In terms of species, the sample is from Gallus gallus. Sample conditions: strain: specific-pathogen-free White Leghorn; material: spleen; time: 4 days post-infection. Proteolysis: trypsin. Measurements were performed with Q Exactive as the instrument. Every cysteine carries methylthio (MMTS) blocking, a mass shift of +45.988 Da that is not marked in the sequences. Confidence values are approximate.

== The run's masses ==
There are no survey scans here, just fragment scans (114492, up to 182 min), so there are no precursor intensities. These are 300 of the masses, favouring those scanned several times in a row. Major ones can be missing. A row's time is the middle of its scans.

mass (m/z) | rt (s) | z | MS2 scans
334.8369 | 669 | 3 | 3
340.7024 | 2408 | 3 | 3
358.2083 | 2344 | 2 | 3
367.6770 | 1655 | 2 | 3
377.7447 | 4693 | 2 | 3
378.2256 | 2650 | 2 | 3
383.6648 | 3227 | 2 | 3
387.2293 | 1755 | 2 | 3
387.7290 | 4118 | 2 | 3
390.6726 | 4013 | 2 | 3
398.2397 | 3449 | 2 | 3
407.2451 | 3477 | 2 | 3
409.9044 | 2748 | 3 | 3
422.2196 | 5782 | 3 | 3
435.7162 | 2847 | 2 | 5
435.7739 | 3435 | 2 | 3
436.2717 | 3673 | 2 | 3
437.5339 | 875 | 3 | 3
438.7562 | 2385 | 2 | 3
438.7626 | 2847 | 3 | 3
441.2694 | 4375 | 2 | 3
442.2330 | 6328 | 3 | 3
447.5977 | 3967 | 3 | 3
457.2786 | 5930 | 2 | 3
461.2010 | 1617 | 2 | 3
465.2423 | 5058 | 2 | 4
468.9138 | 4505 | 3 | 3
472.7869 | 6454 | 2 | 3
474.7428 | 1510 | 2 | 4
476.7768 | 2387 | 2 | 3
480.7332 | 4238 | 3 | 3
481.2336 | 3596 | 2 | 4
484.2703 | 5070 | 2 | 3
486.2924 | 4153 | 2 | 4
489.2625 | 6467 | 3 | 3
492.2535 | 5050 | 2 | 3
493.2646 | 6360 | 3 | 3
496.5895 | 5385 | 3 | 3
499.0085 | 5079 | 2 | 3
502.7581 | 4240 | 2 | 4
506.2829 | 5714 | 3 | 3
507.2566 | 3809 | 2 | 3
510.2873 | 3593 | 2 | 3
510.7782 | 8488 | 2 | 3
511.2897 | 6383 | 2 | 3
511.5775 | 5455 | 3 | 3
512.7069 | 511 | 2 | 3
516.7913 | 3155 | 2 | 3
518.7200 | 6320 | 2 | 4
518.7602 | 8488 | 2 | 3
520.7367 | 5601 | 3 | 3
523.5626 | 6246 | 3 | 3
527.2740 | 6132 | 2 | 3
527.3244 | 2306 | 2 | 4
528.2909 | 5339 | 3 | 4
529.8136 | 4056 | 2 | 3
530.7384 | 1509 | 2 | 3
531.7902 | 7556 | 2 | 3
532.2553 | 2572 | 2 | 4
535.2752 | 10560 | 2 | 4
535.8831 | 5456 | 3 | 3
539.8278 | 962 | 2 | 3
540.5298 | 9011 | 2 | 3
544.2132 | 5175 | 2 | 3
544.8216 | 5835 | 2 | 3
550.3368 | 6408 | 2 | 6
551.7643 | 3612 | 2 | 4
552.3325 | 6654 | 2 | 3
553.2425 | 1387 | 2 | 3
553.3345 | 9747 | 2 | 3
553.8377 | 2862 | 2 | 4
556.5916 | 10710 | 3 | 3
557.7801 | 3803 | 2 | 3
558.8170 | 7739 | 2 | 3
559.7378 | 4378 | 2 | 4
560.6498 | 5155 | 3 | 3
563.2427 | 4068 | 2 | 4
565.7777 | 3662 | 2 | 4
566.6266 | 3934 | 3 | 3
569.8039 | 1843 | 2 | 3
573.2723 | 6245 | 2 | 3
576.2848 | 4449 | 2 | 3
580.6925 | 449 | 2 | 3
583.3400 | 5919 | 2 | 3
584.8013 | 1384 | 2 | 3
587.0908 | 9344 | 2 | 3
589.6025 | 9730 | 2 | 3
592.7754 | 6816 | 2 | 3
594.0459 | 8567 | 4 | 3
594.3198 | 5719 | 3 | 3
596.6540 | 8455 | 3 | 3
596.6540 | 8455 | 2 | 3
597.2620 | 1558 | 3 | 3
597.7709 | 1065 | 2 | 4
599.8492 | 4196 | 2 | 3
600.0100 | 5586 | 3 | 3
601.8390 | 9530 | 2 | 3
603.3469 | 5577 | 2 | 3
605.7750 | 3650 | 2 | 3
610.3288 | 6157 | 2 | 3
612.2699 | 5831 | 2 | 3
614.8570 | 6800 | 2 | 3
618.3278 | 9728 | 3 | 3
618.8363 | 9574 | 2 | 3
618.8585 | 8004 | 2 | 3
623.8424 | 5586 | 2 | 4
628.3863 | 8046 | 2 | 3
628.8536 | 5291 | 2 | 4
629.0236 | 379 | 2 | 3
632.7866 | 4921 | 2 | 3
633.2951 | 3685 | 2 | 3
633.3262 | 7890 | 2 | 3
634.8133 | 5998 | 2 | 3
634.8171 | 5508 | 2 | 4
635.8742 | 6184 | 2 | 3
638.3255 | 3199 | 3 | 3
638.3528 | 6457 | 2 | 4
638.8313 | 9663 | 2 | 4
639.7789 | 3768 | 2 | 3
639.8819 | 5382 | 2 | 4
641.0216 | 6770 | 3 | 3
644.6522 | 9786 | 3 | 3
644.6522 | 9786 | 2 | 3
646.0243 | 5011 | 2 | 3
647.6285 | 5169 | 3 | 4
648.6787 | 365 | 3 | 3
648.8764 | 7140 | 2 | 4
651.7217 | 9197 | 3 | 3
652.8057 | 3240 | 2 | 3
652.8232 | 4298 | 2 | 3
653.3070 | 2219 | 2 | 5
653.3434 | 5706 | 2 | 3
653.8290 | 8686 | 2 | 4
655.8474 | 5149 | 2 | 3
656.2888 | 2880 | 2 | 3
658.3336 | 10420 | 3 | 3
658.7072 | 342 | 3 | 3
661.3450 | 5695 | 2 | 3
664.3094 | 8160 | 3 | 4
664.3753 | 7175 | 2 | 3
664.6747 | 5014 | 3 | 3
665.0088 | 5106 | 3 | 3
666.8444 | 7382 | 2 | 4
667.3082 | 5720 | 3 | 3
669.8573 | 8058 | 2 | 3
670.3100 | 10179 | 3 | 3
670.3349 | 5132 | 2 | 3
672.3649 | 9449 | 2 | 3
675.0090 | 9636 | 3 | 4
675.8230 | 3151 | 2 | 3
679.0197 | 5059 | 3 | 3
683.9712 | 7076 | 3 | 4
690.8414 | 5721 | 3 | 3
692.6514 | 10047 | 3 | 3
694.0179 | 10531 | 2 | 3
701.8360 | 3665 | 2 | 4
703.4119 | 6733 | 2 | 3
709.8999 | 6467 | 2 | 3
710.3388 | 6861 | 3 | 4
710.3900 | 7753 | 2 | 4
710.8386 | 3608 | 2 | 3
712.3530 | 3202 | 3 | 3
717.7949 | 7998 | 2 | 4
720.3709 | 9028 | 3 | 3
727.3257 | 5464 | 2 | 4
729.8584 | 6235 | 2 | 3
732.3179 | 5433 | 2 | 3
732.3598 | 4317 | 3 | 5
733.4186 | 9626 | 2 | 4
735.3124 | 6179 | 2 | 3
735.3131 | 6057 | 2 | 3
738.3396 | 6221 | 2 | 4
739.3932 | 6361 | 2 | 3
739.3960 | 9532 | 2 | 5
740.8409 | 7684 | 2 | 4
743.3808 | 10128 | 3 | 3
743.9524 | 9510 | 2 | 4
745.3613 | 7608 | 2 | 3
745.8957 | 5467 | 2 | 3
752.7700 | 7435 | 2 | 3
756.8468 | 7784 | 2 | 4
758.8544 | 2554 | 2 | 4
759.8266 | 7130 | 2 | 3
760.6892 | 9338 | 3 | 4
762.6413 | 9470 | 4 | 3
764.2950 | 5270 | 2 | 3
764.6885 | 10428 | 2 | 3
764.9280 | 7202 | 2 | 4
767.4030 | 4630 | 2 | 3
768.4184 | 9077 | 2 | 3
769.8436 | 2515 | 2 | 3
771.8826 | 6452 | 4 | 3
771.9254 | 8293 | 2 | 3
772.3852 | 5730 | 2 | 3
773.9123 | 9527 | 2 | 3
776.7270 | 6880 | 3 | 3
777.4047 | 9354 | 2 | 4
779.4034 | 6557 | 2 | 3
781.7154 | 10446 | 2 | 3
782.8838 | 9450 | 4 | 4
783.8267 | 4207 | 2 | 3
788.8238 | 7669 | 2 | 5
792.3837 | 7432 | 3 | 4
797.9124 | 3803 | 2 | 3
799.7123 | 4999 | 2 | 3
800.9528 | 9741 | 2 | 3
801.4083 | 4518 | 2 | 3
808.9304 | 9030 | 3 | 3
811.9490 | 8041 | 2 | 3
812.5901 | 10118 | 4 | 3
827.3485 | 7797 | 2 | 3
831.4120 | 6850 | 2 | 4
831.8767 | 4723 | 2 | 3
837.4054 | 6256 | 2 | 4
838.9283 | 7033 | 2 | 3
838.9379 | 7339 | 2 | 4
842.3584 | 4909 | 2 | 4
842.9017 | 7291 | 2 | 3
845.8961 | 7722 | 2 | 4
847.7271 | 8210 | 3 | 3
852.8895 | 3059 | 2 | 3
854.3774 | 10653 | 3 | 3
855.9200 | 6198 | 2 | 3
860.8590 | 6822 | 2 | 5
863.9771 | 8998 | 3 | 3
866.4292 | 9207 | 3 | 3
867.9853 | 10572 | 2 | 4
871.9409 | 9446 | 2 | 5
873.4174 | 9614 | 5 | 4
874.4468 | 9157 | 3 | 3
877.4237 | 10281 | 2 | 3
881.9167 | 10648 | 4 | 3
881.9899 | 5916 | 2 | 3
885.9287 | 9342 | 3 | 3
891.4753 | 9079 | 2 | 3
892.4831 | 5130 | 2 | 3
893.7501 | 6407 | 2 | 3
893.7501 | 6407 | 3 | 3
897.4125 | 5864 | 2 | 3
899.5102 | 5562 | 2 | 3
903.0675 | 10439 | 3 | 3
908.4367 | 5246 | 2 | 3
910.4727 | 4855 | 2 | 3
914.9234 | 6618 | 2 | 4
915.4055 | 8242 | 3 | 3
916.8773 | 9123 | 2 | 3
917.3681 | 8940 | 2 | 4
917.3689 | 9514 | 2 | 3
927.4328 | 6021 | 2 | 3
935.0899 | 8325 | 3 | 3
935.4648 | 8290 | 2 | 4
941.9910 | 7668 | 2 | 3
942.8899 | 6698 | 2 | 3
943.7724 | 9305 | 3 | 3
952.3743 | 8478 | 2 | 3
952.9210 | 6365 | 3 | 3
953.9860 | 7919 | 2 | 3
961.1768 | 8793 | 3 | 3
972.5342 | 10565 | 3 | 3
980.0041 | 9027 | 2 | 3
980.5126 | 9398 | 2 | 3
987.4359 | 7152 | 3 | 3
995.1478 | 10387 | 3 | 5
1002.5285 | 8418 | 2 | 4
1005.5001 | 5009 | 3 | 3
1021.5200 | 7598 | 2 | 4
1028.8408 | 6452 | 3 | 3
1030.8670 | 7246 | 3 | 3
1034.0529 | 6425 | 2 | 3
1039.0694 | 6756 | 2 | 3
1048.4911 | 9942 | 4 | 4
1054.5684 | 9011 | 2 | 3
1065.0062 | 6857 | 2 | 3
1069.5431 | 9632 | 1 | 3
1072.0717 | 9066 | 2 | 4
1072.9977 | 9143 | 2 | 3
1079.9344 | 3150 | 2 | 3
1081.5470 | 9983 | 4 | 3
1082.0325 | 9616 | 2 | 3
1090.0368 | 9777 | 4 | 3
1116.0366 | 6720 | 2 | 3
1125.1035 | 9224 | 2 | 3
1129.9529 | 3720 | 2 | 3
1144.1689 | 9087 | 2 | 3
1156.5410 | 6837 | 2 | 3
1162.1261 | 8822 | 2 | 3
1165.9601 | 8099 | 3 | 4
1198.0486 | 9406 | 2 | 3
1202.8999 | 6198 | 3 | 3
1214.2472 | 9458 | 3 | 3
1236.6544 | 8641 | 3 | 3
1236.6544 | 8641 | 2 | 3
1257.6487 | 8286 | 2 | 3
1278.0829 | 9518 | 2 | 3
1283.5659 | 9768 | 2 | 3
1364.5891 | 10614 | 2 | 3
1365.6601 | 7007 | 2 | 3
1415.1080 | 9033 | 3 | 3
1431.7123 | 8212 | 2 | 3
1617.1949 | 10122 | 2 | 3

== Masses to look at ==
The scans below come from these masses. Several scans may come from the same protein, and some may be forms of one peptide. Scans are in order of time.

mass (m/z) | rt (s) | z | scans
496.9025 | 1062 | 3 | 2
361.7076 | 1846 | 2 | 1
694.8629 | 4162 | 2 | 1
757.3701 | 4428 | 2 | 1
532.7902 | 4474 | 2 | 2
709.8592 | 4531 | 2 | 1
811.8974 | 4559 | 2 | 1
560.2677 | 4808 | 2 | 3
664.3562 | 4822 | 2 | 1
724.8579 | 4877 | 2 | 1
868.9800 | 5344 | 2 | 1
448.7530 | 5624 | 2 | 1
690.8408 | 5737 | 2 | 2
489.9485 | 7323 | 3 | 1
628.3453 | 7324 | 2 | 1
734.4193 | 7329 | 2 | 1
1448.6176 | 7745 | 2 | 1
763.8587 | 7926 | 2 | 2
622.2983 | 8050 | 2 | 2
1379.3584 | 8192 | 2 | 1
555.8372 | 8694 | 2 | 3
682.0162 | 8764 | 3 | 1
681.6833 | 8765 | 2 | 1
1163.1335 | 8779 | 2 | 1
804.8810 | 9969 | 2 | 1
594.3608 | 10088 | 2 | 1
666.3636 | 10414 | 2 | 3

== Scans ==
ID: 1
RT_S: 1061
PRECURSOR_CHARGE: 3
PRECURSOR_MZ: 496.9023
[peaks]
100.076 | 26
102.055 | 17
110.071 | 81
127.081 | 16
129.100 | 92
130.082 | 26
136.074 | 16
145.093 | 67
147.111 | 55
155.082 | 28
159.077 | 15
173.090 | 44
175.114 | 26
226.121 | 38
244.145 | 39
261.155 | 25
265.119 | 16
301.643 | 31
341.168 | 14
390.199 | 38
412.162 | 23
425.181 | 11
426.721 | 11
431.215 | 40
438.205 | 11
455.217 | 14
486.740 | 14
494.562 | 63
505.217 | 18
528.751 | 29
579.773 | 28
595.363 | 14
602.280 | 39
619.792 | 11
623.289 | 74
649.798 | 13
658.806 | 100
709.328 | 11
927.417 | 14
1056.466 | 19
Interpreted peaks:
mz,ion
147.111,y1
261.155,y2
390.199,y3
486.740,y8²⁺
579.773,y10²⁺
623.289,y11²⁺
658.806,y12²⁺
709.328,y13²⁺
173.090,b2
129.100,y1-H2O
649.798,y12-H2O²⁺
155.082,b2-H2O
226.121,b3-H2O
102.055,immonium E
Putative IDs:
#1 ATASADRPEAEENK (prob. 0.99)
Source protein: DnaJ homolog subfamily A member 3, mitochondrial (DNAJA3, A0A8V0YYQ0)

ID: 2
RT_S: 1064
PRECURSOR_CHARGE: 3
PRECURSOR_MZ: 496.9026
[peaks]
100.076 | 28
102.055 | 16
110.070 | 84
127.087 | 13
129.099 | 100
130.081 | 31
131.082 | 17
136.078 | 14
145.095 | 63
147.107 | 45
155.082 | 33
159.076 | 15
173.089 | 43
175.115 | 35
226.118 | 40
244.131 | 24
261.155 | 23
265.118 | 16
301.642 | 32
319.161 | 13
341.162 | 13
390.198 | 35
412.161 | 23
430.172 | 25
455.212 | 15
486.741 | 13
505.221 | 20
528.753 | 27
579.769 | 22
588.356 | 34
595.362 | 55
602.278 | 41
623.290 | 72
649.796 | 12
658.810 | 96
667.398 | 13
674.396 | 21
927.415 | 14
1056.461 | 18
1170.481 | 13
The same precursor as scan 1 and at about the same time. The peaks in common include scan 1's b2, y2, y3, y8²⁺, y10²⁺, y11²⁺ and y12²⁺.
Interpreted peaks:
mz,ion
261.155,y2
131.082,y2²⁺
390.198,y3
486.741,y8²⁺
579.769,y10²⁺
623.290,y11²⁺
658.810,y12²⁺
173.089,b2
244.131,b3
649.796,y12-H2O²⁺
155.082,b2-H2O
226.118,b3-H2O
145.095,a2
102.055,immonium E
Putative IDs:
#1 ATASADRPEAEENK (prob. 0.90)
Source protein: DnaJ homolog subfamily A member 3, mitochondrial (DNAJA3, A0A8V0YYQ0)

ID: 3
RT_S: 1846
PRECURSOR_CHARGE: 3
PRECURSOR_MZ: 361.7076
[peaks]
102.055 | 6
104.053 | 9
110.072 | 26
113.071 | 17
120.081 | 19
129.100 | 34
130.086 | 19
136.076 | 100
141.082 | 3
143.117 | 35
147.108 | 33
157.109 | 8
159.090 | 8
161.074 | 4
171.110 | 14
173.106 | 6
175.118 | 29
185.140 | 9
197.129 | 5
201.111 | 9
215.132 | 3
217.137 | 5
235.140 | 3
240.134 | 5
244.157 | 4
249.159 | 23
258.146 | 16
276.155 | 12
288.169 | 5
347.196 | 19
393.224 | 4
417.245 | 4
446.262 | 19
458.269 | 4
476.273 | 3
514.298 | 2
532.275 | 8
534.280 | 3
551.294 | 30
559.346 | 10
Interpreted peaks: no assignments
Putative IDs: no peptide assigned

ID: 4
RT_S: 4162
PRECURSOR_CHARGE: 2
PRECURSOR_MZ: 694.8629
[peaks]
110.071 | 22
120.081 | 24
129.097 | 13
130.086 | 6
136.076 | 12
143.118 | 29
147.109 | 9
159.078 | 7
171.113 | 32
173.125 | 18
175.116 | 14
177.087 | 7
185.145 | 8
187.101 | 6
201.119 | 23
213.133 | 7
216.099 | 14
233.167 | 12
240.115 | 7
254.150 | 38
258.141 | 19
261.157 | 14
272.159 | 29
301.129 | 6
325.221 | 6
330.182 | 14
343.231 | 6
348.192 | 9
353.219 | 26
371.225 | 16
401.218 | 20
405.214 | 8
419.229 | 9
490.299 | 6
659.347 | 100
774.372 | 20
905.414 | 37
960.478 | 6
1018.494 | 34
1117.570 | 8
Interpreted peaks:
mz,ion
175.116,y1
659.347,y6
330.182,y6²⁺
774.372,y7
905.414,y8
1018.494,y9
1117.570,y10
171.113,b2
272.159,b3
371.225,b4
254.150,b3-H2O
353.219,b4-H2O
143.118,a2
343.231,a4
Putative IDs:
#1 AVTVIMDPASTQR (prob. 0.99)
Source protein: Exportin-5 (XPO5, F1NBL6)

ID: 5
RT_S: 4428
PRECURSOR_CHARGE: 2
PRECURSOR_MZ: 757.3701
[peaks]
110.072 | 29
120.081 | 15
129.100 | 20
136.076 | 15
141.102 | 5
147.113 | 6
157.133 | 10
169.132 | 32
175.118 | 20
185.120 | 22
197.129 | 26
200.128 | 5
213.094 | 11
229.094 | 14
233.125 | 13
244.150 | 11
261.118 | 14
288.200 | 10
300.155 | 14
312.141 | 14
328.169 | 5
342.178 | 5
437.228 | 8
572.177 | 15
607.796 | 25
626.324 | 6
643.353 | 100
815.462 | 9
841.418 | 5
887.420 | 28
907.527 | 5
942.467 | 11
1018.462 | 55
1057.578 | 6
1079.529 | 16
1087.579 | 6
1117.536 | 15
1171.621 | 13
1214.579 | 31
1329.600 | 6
Interpreted peaks:
mz,ion
175.118,y1
643.353,y6
887.420,y8
1018.462,y9
1117.536,y10
1214.579,y11
607.796,y11²⁺
1329.600,y12
300.155,b3
626.324,y6-NH3
157.133,a2
169.132,internal-PV-CO
197.129,internal-PV
328.169,internal-PVM
Putative IDs:
#1 IADPVMEDPSGLNR (prob. 0.99)
Source protein: Exportin-5 (XPO5, F1NBL6)

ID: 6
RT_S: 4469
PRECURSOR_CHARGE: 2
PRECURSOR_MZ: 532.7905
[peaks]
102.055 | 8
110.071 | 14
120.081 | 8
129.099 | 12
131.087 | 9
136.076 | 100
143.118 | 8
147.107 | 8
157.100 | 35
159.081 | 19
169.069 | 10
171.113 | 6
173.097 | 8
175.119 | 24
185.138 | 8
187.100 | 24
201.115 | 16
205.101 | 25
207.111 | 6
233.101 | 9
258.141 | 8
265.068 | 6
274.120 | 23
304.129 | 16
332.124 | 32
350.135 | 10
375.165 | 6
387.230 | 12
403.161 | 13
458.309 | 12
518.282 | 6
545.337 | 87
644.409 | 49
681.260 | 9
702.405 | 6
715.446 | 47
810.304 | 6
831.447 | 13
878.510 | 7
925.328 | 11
Interpreted peaks:
mz,ion
175.119,y1
458.309,y4
545.337,y5
644.409,y6
715.446,y7
878.510,y8
350.135,b3
332.124,b3-H2O
403.161,b4-H2O
102.055,a1
143.118,internal-AV-CO
171.113,internal-AV
136.076,immonium Y
Putative IDs:
#1 EGYAVSALVR (prob. 0.99)
Source protein: Calcium-binding protein (P22, Q90940)

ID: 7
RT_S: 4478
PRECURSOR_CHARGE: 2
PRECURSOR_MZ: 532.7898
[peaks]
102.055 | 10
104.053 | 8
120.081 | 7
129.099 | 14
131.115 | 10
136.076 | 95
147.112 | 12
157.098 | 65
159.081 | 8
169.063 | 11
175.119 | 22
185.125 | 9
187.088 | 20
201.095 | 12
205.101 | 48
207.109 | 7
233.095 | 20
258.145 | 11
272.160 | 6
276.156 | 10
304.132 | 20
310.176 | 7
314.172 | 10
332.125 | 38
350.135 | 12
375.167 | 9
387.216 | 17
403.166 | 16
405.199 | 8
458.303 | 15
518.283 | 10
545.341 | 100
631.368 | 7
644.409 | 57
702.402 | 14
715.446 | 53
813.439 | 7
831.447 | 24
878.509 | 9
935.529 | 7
Same precursor as scan 6 and at about the same time. The peaks in common include that scan's b3, y1, y5, y6, y7 and y8.
Interpreted peaks:
mz,ion
175.119,y1
545.341,y5
644.409,y6
715.446,y7
878.509,y8
935.529,y9
350.135,b3
169.063,b2-H2O
332.125,b3-H2O
403.166,b4-H2O
102.055,a1
258.145,internal-AVS
272.160,internal-SAL
136.076,immonium Y
Putative IDs:
#1 EGYAVSALVR (prob. 0.99)
Source protein: Calcium-binding protein (P22, Q90940)

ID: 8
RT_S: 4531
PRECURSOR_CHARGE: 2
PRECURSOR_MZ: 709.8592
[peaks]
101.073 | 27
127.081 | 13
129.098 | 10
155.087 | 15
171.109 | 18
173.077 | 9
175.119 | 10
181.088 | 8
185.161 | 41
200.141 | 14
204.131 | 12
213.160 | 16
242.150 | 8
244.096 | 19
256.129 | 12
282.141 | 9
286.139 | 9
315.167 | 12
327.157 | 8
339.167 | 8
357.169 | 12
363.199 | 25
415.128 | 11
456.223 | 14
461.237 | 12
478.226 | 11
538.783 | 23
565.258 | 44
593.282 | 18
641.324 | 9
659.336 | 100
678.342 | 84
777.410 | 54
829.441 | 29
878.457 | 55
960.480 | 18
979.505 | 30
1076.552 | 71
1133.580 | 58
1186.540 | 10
Interpreted peaks:
mz,ion
175.119,y1
363.199,y3
478.226,y4
565.258,y5
678.342,y6
777.410,y7
878.457,y8
979.505,y9
1076.552,y10
538.783,y10²⁺
1133.580,y11
286.139,b3
213.160,internal-VL
256.129,internal-GPT
Putative IDs:
#1 GDIGPTTVLSDSTR (prob. 0.99)
Source protein: Calcium-binding protein (P22, Q90940)

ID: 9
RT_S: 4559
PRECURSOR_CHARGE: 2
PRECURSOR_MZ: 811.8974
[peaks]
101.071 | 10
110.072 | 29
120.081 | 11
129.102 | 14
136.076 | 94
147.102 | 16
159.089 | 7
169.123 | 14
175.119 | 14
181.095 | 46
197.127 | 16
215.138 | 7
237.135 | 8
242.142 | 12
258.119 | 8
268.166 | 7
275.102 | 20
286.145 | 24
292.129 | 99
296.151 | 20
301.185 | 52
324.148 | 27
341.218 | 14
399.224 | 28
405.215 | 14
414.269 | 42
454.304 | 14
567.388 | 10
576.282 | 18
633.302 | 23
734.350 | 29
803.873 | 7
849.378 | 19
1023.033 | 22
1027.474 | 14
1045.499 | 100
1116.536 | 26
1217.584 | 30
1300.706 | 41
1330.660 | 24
Interpreted peaks:
mz,ion
576.282,y5
633.302,y6
734.350,y7
849.378,y8
1045.499,y10
1116.536,y11
1217.584,y12
1330.660,y13
292.129,b2
405.215,b3
129.102,y1-H2O
275.102,b2-NH3
197.127,internal-PV
215.138,internal-LT
268.166,internal-APV
101.071,immonium Q
136.076,immonium Y
Putative IDs:
#1 YQLTAPVDTGPMNSK isolated at M+1 (prob. 0.99)
Source protein: Exportin-5 (XPO5, F1NBL6)

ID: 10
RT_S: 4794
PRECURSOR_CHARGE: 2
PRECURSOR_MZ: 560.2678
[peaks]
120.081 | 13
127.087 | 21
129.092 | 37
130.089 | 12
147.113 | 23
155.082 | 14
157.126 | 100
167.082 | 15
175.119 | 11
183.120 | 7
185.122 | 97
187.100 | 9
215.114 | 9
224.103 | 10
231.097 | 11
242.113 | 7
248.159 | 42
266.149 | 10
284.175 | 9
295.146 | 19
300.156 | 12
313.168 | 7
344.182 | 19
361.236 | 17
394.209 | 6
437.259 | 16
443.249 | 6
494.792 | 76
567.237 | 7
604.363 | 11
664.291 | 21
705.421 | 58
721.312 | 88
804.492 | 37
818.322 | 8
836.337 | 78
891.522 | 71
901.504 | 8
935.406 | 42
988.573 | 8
Interpreted peaks:
mz,ion
175.119,y1
567.237,y5
664.291,y6
721.312,y7
836.337,y8
935.406,y9
818.322,y8-H2O
Putative IDs:
#1 ALVDGPCSGVR (prob. 0.99)
Source protein: Large ribosomal subunit protein eL14 (RPL14, A0A8V0Z4Q7)

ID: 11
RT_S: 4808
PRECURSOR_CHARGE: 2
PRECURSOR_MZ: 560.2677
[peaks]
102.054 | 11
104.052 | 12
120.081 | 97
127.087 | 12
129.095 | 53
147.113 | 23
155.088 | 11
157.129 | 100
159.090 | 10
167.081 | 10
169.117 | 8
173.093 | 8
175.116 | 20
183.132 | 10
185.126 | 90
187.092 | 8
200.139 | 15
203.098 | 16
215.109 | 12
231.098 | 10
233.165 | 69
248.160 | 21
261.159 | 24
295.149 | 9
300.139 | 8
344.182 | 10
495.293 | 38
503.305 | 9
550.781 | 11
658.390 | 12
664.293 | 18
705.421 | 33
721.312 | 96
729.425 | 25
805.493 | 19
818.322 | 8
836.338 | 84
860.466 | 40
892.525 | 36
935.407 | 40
The same precursor as scan 10 and at about the same time. Shared peaks include that scan's y1, y6, y7, y8 and y9.
Interpreted peaks:
mz,ion
175.116,y1
664.293,y6
721.312,y7
836.338,y8
935.407,y9
185.126,b2
818.322,y8-H2O
Putative IDs:
#1 ALVDGPCSGVR (prob. 0.99)
Source protein: Large ribosomal subunit protein eL14 (RPL14, A0A8V0Z4Q7)

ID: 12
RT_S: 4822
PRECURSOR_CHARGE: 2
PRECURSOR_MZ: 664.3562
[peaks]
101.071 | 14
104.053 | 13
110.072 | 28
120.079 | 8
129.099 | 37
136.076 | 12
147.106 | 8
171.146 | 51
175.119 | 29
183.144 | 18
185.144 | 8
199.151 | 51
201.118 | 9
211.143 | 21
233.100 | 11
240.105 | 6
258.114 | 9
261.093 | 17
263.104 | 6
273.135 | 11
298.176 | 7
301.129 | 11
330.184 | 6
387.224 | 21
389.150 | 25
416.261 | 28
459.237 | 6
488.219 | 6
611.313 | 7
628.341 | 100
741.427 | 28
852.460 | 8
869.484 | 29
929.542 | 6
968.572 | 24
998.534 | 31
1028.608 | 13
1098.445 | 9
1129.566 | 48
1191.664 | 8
Interpreted peaks:
mz,ion
175.119,y1
416.261,y3
628.341,y5
741.427,y6
869.484,y7
998.534,y8
1129.566,y9
330.184,b3
611.313,y5-NH3
852.460,y7-NH3
211.143,internal-IP
389.150,internal-MEQ
488.219,internal-VMEQ
101.071,immonium Q
104.053,immonium M
Putative IDs:
#1 VVMEQIPDIQR (prob. 0.99)
Source protein: Exportin-5 (XPO5, F1NBL6)

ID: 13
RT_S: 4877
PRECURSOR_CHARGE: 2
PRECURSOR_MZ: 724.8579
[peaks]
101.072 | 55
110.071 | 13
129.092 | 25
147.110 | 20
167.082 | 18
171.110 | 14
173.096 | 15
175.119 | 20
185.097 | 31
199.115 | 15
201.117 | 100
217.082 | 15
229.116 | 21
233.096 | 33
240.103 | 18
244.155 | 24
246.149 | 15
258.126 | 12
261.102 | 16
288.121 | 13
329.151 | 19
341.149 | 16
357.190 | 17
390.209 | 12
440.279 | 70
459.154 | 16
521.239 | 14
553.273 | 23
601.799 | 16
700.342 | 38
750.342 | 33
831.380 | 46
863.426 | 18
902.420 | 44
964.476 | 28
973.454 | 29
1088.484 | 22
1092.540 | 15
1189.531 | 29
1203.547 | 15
Interpreted peaks:
mz,ion
521.239,y4
750.342,y6
863.426,y7
964.476,y8
1092.540,y9
229.116,b2
1203.547,y10-NH3
601.799,y10-H2O²⁺
101.072,immonium Q
Putative IDs:
#1 DIQQTLTQNMEK (prob. 0.99)
Source protein: Exportin-5 (XPO5, F1NBL6)
Looks chimeric with: EMTDAAMFYTNR/2 at m/z 725.31, with y1 175.119, y3 390.209, y4 553.273, y5 700.342, y6 831.380, y7 902.420, y8 973.454, y9 1088.484, y10 1189.531

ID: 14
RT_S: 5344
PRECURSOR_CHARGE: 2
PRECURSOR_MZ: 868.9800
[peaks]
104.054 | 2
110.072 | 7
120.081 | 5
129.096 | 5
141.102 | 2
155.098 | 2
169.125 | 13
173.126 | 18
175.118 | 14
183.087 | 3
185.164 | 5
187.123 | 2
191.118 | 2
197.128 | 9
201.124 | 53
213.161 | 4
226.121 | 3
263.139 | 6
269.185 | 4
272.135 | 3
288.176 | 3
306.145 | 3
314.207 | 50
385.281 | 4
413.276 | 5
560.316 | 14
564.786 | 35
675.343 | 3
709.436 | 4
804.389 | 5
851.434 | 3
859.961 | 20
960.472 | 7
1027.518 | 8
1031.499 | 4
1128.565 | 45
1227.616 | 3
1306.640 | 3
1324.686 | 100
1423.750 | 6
Interpreted peaks:
mz,ion
175.118,y1
560.316,y5
675.343,y6
804.389,y7
960.472,y9
1128.565,y11
564.786,y11²⁺
1324.686,y13
1423.750,y14
201.124,b2
314.207,b3
413.276,b4
173.126,a2
385.281,a4
185.164,internal-VI-CO
197.128,internal-VP
213.161,internal-VI
226.121,internal-PAG
Putative IDs:
#1 TVIVPVPAGVEDGQTVR (prob. 0.99)
Source protein: DnaJ homolog subfamily A member 3, mitochondrial (DNAJA3, A0A8V0YYQ0)

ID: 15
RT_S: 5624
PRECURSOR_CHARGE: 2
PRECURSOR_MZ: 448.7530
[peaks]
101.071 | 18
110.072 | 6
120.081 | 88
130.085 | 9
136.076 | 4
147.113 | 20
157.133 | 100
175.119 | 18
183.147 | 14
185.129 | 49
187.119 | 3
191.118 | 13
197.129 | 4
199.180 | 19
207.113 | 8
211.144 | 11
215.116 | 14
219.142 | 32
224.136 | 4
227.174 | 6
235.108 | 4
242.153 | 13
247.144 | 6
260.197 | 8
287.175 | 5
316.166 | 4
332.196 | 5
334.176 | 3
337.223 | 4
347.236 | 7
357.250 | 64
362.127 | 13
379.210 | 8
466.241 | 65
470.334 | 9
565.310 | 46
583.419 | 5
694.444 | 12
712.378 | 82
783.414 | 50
Interpreted peaks:
mz,ion
175.119,y1
379.210,y3
466.241,y4
565.310,y5
712.378,y6
783.414,y7
185.129,b2
332.196,b3
215.116,y2-NH3
157.133,a2
207.113,internal-SF-CO
235.108,internal-SF
247.144,internal-FV
316.166,internal-FVS-H2O
334.176,internal-FVS
120.081,immonium F
Putative IDs:
#1 IAFVSFGR (prob. 0.99)
Source protein: Large ribosomal subunit protein eL14 (RPL14, A0A8V0Z4Q7)

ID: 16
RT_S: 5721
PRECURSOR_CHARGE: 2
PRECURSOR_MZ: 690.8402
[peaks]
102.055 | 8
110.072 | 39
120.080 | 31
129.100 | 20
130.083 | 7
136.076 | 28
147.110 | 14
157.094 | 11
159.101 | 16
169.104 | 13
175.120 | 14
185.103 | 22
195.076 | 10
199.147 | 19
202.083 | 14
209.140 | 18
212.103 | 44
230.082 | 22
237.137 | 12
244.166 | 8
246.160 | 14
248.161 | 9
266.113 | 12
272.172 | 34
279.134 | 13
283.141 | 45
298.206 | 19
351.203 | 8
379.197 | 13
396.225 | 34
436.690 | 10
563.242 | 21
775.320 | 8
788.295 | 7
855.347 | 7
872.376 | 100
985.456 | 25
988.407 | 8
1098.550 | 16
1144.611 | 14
Interpreted peaks:
mz,ion
175.120,y1
563.242,y5
775.320,y7
872.376,y8
436.690,y8²⁺
985.456,y9
1098.550,y10
212.103,b2
283.141,b3
396.225,b4
855.347,y8-NH3
195.076,b2-NH3
266.113,b3-NH3
379.197,b4-NH3
Putative IDs:
#1 NPALLPPDAAPCR (prob. 0.99)
Source protein: Calcium-binding protein (P22, Q90940)

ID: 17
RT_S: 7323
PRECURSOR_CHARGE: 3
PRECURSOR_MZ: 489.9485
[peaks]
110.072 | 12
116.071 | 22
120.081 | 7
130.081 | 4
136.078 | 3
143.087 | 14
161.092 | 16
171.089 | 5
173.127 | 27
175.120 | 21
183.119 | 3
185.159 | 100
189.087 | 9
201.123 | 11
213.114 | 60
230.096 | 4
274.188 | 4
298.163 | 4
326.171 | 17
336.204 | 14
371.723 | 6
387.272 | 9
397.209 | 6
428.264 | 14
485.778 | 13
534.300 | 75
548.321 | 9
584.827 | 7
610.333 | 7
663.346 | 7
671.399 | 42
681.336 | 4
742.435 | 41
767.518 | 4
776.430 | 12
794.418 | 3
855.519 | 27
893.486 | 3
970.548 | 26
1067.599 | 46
Interpreted peaks:
mz,ion
175.120,y1
274.188,y2
387.272,y3
671.399,y5
336.204,y5²⁺
742.435,y6
371.723,y6²⁺
855.519,y7
428.264,y7²⁺
970.548,y8
485.778,y8²⁺
1067.599,y9
534.300,y9²⁺
584.827,y10²⁺
161.092,internal-ST-CO
189.087,internal-ST
201.123,internal-IS
326.171,internal-PDL
397.209,internal-PDLA
681.336,internal-PDLAHF
110.072,immonium H
120.081,immonium F
Putative IDs:
#1 VISTPDLAHFLVR (prob. 0.99)
Source protein: Calcium-binding protein (P22, Q90940)

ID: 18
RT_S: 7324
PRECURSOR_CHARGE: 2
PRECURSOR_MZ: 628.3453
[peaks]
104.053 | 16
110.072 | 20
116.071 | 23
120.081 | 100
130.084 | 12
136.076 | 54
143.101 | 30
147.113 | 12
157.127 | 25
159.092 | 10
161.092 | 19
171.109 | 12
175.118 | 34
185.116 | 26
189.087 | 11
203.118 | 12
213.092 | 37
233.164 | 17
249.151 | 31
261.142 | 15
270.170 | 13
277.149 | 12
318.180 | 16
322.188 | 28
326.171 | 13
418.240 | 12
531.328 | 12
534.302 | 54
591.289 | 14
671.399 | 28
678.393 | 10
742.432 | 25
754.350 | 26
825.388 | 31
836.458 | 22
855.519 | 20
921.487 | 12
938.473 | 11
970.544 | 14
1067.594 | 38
Relative to scan 17, the neutral mass is about 212.15 Da lighter. The peaks in common include that scan's y1, y5, y6, y7, y8, y9 and y9²⁺.
Interpreted peaks:
mz,ion
175.118,y1
671.399,y5
742.432,y6
855.519,y7
970.544,y8
1067.594,y9
534.302,y9²⁺
189.087,b2
161.092,a2
322.188,internal-LAH
326.171,internal-PDL
110.072,immonium H
120.081,immonium F
Putative IDs:
#1 STPDLAHFLVR (prob. 0.99)
Source protein: Calcium-binding protein (P22, Q90940)

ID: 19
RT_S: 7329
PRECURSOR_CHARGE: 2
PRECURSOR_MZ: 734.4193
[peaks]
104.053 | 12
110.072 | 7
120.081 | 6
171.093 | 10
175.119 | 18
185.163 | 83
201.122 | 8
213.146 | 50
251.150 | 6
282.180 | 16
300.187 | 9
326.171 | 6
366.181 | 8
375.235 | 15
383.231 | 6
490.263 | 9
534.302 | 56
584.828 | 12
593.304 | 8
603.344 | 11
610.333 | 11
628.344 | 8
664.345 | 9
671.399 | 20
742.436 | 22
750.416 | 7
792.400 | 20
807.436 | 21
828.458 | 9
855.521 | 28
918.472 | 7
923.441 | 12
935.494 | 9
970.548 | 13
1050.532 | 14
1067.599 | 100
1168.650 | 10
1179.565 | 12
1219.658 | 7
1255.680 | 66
Same neutral mass as scan 17, at another charge and at about the same time. Recurring here: scan 17's y1, y5, y6, y7, y8, y9, y9²⁺ and y10²⁺.
Interpreted peaks:
mz,ion
175.119,y1
671.399,y5
742.436,y6
855.521,y7
970.548,y8
1067.599,y9
534.302,y9²⁺
1168.650,y10
584.828,y10²⁺
1255.680,y11
628.344,y11²⁺
282.180,b3-H2O
383.231,b4-H2O
185.163,a2
201.122,internal-IS
326.171,internal-PDL
110.072,immonium H
120.081,immonium F
Putative IDs:
#1 VISTPDLAHFLVR (prob. 0.99)
Source protein: Calcium-binding protein (P22, Q90940)
Looks chimeric with: LHDINAQMVEDQGFLDSLR/3 at m/z 734.36, with b2 251.150, y3 375.235, y4 490.263, b5 593.304, y5 603.344, b6 664.345, y6 750.416, b7 792.400, y7 807.436, b8 923.441, y8 935.494, y10 1179.565

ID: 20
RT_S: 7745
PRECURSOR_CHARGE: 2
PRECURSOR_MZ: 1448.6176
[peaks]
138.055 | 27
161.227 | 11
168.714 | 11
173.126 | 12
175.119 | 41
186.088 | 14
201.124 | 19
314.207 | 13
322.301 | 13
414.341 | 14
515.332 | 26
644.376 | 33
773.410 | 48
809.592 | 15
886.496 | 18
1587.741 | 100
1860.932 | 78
Interpreted peaks:
mz,ion
175.119,y1
515.332,y4
644.376,y5
773.410,y6
886.496,y7
1587.741,y13
201.124,b2
314.207,b3
173.126,a2
Putative IDs:
#1 SILCEDDAADDNPESQEMLEEQLVR isolated at M+1 (prob. 0.65)
#2 SILCEDDAADDN(+0.98)PESQEMLEEQLVR (prob. 0.20)
Either deamidation, or the instrument picked a heavier isotope.
Source protein: Exportin-5 (XPO5, F1NBL6)

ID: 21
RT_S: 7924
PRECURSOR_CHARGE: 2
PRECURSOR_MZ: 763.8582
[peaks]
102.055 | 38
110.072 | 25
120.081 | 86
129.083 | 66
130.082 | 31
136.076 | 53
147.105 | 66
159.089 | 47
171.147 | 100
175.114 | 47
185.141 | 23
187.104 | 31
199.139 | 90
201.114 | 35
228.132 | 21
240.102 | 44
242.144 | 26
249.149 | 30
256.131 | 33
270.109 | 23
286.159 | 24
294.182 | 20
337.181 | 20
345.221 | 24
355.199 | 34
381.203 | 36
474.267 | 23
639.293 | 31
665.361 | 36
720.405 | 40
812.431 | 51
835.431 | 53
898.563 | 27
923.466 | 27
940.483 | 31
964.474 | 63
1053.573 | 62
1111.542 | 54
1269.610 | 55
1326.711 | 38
Interpreted peaks:
mz,ion
345.221,y3
474.267,y4
720.405,y6
835.431,y7
964.474,y8
1111.542,y9
1269.610,y11
102.055,a1
120.081,immonium F
Putative IDs:
#1 EQGTFEDFVEGLR (prob. 0.99)
Source protein: Myosin light chain, embryonic (P09540)

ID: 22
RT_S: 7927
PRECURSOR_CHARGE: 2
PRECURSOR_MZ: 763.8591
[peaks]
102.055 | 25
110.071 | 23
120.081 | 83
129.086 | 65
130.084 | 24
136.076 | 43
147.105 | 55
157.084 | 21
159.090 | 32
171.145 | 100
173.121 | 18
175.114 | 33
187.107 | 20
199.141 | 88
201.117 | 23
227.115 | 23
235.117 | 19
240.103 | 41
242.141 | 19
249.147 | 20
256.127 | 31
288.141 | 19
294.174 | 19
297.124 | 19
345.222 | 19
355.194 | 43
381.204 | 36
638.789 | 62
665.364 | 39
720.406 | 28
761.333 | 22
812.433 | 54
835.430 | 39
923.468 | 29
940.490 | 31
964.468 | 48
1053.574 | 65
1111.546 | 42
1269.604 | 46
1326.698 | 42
The same precursor as scan 21 and at about the same time. Recurring here: that scan's y3, y6, y7, y8, y9 and y11.
Interpreted peaks:
mz,ion
345.222,y3
720.406,y6
835.430,y7
964.468,y8
1111.546,y9
1269.604,y11
297.124,b3-H2O
102.055,a1
120.081,immonium F
Putative IDs:
#1 EQGTFEDFVEGLR (prob. 0.99)
Source protein: Myosin light chain, embryonic (P09540)

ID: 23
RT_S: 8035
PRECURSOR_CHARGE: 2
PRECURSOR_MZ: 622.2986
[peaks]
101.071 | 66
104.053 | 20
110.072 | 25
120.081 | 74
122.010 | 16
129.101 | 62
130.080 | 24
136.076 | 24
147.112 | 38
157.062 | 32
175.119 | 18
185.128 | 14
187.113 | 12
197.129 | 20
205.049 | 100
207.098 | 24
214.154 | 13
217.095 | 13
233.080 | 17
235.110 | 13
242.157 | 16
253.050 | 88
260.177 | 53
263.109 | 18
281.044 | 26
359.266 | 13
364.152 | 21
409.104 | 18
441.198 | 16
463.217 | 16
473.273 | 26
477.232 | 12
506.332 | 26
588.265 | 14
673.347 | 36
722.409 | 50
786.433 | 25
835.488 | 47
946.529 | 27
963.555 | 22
Interpreted peaks:
mz,ion
147.112,y1
359.266,y3
506.332,y4
722.409,y6
835.488,y7
963.555,y8
281.044,b2
409.104,b3
129.101,y1-H2O
946.529,y8-NH3
473.273,y8-H2O²⁺
122.010,a1
253.050,a2
364.152,internal-TDF
463.217,internal-TDFV
477.232,internal-LTDF
101.071,immonium Q
104.053,immonium M
120.081,immonium F
Putative IDs:
#1 CMQLTDFVLK (prob. 0.99)
Source protein: Large ribosomal subunit protein eL14 (RPL14, A0A8V0Z4Q7)

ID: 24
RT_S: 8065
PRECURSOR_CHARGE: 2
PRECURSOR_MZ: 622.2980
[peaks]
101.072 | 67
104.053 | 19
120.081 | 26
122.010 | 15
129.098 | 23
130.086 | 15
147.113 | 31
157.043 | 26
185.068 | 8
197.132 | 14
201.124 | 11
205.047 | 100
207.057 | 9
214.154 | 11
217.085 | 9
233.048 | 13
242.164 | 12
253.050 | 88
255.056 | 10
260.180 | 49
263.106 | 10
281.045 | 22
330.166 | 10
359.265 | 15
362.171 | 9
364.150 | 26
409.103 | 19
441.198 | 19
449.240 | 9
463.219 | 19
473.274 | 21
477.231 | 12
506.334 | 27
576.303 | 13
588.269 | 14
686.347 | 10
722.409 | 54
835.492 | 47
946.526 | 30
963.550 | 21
The same precursor as scan 23. The peaks in common include scan 23's b2, b3, y1, y3, y4, y6, y7 and y8.
Interpreted peaks:
mz,ion
147.113,y1
359.265,y3
506.334,y4
722.409,y6
835.492,y7
963.550,y8
281.045,b2
409.103,b3
130.086,y1-NH3
946.526,y8-NH3
473.274,y8-H2O²⁺
122.010,a1
253.050,a2
330.166,internal-LTD
362.171,internal-DFV
364.150,internal-TDF
463.219,internal-TDFV
477.231,internal-LTDF
101.072,immonium Q
104.053,immonium M
120.081,immonium F
Putative IDs:
#1 CMQLTDFVLK (prob. 0.99)
Source protein: Large ribosomal subunit protein eL14 (RPL14, A0A8V0Z4Q7)

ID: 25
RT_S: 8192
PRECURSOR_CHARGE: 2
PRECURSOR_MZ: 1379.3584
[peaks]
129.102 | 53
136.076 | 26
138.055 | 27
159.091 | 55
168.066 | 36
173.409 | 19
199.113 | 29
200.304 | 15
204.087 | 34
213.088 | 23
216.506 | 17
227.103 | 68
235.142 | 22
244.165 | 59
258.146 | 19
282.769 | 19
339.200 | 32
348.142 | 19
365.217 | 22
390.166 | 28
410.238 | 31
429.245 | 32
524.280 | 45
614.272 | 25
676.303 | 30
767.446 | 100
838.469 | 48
Interpreted peaks: no assignments
Putative IDs: none found

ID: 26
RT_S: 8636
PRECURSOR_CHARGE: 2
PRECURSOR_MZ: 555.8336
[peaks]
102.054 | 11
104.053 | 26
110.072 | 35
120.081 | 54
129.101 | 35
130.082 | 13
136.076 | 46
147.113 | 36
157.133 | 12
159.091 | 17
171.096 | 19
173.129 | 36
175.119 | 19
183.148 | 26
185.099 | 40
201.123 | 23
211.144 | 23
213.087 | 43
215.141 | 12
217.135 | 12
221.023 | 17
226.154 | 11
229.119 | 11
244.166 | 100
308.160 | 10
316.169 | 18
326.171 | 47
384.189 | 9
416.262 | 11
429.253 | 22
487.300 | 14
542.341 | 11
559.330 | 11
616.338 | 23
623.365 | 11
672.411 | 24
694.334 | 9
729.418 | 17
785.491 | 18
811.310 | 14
Interpreted peaks:
mz,ion
147.113,y1
244.166,y2
559.330,y5
672.411,y6
785.491,y7
213.087,b2
326.171,b3
129.101,y1-H2O
226.154,y2-H2O
308.160,b3-H2O
316.169,internal-LAM
429.253,internal-LLAM
104.053,immonium M
Putative IDs:
#1 DPLLLAMIPK (prob. 0.99)
Source protein: Exportin-5 (XPO5, F1NBL6)

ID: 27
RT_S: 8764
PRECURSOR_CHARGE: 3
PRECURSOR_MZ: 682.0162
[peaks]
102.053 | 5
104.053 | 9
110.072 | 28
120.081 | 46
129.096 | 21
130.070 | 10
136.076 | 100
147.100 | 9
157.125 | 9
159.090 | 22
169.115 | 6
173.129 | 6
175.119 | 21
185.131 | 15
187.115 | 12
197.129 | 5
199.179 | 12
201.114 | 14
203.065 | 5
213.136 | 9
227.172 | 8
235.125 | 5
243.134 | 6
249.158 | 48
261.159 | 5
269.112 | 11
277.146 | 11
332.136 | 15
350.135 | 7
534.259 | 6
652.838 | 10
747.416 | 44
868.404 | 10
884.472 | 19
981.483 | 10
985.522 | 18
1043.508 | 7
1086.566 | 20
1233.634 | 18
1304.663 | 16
Interpreted peaks:
mz,ion
175.119,y1
747.416,y6
884.472,y7
985.522,y8
1086.566,y9
1233.634,y10
1304.663,y11
652.838,y11²⁺
249.158,a2
203.065,internal-DS
261.159,internal-FL
350.135,internal-DSF
110.072,immonium H
120.081,immonium F
136.076,immonium Y
Putative IDs:
#1 YLDSFLAFTTHPSQFLR isolated at M+1 (prob. 0.90)
Source protein: Exportin-5 (XPO5, F1NBL6)

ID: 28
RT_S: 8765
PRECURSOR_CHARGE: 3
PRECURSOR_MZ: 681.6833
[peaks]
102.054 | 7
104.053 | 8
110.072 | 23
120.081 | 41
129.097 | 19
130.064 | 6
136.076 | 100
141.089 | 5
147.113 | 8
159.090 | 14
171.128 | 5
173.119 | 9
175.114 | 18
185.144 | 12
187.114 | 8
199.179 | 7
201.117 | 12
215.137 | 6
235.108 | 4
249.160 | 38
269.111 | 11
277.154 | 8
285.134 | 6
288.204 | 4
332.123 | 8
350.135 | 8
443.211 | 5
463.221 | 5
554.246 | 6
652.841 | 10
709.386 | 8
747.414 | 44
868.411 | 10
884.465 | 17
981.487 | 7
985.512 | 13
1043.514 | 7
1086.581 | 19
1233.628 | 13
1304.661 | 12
Interpreted peaks:
mz,ion
288.204,y2
747.414,y6
884.465,y7
985.512,y8
1086.581,y9
1233.628,y10
1304.661,y11
652.841,y11²⁺
709.386,y12²⁺
277.154,b2
249.160,a2
235.108,internal-SF
332.123,internal-DSF-H2O
350.135,internal-DSF
463.221,internal-LDSF
110.072,immonium H
120.081,immonium F
136.076,immonium Y
Putative IDs:
#1 YLDSFLAFTTHPSQFLR (prob. 0.99)
Source protein: Exportin-5 (XPO5, F1NBL6)

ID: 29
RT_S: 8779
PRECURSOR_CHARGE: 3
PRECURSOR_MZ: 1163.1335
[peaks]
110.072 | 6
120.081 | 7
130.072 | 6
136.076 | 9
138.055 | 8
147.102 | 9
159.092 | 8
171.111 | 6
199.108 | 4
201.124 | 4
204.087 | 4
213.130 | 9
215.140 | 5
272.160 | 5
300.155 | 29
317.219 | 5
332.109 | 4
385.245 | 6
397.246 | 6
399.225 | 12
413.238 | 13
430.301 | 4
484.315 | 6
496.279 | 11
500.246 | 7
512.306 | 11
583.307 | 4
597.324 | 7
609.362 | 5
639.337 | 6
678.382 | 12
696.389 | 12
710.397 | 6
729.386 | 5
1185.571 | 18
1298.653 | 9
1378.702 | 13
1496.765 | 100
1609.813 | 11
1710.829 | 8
Interpreted peaks: no assignments
Putative IDs: unassigned
Seems to contain ions of: LGEIVTTIPTIGFNVETVEYK/2 at m/z 1162.13, with b2 171.111, b3 300.155, b4 413.238, b5 512.306, y5 639.337, y10 1185.571, y13 1496.765

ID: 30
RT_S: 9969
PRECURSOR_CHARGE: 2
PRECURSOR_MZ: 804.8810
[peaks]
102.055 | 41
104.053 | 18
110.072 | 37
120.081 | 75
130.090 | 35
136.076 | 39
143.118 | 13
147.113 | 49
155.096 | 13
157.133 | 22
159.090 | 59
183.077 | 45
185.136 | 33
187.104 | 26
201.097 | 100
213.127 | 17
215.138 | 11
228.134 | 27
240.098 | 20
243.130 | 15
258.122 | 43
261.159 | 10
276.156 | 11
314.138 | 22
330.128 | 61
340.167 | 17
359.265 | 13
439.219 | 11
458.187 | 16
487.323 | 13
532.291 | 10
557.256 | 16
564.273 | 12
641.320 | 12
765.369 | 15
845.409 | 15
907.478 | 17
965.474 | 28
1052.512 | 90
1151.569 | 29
Interpreted peaks:
mz,ion
147.113,y1
359.265,y3
487.323,y4
765.369,y6
965.474,y8
1052.512,y9
1151.569,y10
330.128,b3
458.187,b4
557.256,b5
183.077,b2-H2O
102.055,a1
Putative IDs:
#1 (+42.01)-SAEQVSSLCEQLVK (prob. 0.99)
Source protein: Exportin-5 (XPO5, F1NBL6)

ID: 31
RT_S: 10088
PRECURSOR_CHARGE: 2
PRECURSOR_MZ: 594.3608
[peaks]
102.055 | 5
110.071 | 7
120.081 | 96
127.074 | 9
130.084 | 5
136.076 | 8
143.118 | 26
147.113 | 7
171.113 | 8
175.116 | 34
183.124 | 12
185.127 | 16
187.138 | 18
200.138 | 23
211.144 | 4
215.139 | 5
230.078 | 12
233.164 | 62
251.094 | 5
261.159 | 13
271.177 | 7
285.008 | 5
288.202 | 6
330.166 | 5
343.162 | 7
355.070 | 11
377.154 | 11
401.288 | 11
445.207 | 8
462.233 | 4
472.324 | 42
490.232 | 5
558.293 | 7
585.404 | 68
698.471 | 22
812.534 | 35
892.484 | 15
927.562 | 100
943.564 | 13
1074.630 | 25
Interpreted peaks:
mz,ion
175.116,y1
288.202,y2
401.288,y3
472.324,y4
585.404,y5
812.534,y7
927.562,y8
1074.630,y9
261.159,b2
490.232,b4
271.177,y2-NH3
233.164,a2
462.233,a4
185.127,internal-LA
230.078,internal-DN
343.162,internal-DNL
120.081,immonium F
Putative IDs:
#1 LFDNLLALIR (prob. 0.99)
Source protein: Exportin-5 (XPO5, F1NBL6)

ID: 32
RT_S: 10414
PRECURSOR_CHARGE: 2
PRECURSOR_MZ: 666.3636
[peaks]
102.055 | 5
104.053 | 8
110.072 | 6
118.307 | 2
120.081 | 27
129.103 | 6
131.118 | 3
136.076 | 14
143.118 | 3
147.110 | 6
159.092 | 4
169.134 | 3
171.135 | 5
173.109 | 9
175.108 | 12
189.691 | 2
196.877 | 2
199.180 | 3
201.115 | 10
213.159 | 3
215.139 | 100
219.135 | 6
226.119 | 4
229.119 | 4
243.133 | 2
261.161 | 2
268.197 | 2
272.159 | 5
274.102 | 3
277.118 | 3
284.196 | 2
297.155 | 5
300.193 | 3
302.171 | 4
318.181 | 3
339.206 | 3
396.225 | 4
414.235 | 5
Interpreted peaks: no assignments
Putative IDs: unassigned

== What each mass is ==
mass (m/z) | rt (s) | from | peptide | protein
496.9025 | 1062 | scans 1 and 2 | ATASADRPEAEENK | DNAJA3
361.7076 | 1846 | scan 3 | unlabelled | -
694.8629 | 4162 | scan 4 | AVTVIMDPASTQR | XPO5
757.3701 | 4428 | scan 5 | IADPVMEDPSGLNR | XPO5
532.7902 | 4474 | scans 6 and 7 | EGYAVSALVR | P22
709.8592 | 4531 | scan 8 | GDIGPTTVLSDSTR | P22
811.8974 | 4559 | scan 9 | YQLTAPVDTGPMNSK isolated at M+1 | XPO5
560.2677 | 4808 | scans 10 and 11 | ALVDGPCSGVR | RPL14
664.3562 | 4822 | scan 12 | VVMEQIPDIQR | XPO5
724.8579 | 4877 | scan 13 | DIQQTLTQNMEK | XPO5
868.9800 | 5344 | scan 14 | TVIVPVPAGVEDGQTVR | DNAJA3
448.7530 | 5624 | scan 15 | IAFVSFGR | RPL14
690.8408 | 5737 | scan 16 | NPALLPPDAAPCR | P22
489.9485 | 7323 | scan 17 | VISTPDLAHFLVR | P22
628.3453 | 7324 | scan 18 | STPDLAHFLVR | P22
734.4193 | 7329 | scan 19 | VISTPDLAHFLVR | P22
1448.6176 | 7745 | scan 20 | SILCEDDAADDNPESQEMLEEQLVR isolated at M+1 (uncertain) | XPO5
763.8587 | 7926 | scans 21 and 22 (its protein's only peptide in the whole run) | EQGTFEDFVEGLR | Myosin light chain, embryonic (P09540) (rests on one peptide)
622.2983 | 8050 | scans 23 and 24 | CMQLTDFVLK | RPL14
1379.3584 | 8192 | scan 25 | unlabelled | -
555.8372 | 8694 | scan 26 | DPLLLAMIPK | XPO5
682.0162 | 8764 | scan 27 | YLDSFLAFTTHPSQFLR isolated at M+1 | XPO5
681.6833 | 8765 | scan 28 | YLDSFLAFTTHPSQFLR | XPO5
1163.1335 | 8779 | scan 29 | unlabelled | -
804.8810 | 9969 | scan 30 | (+42.01)-SAEQVSSLCEQLVK | XPO5
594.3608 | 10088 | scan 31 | LFDNLLALIR | XPO5
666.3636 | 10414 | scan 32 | unlabelled | -

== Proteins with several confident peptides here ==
- Scans 1, 2 and 14: 2 peptides of DnaJ homolog subfamily A member 3, mitochondrial (DNAJA3, A0A8V0YYQ0). These scans cover residues 291-307 and 438-451 of its 464 residues.
- Scans 4, 5, 9, 12, 13, 20, 26, 27, 28, 30 and 31: 10 peptides of Exportin-5 (XPO5, F1NBL6). These scans cover residues 2-28, 177-188, 352-368, 387-396, 468-482, 706-719, 773-782, 939-963 and 1113-1123 of its 1206 residues.
- Scans 6, 7, 8, 16, 17, 18 and 19: 5 peptides of Calcium-binding protein (P22, Q90940). These scans cover residues 27-49, 79-92 and 177-189 of its 208 residues.
- Scans 10, 11, 15, 23 and 24: 3 peptides of Large ribosomal subunit protein eL14 (RPL14, A0A8V0Z4Q7). These scans cover residues 21-28, 45-55 and 63-72 of its 155 residues.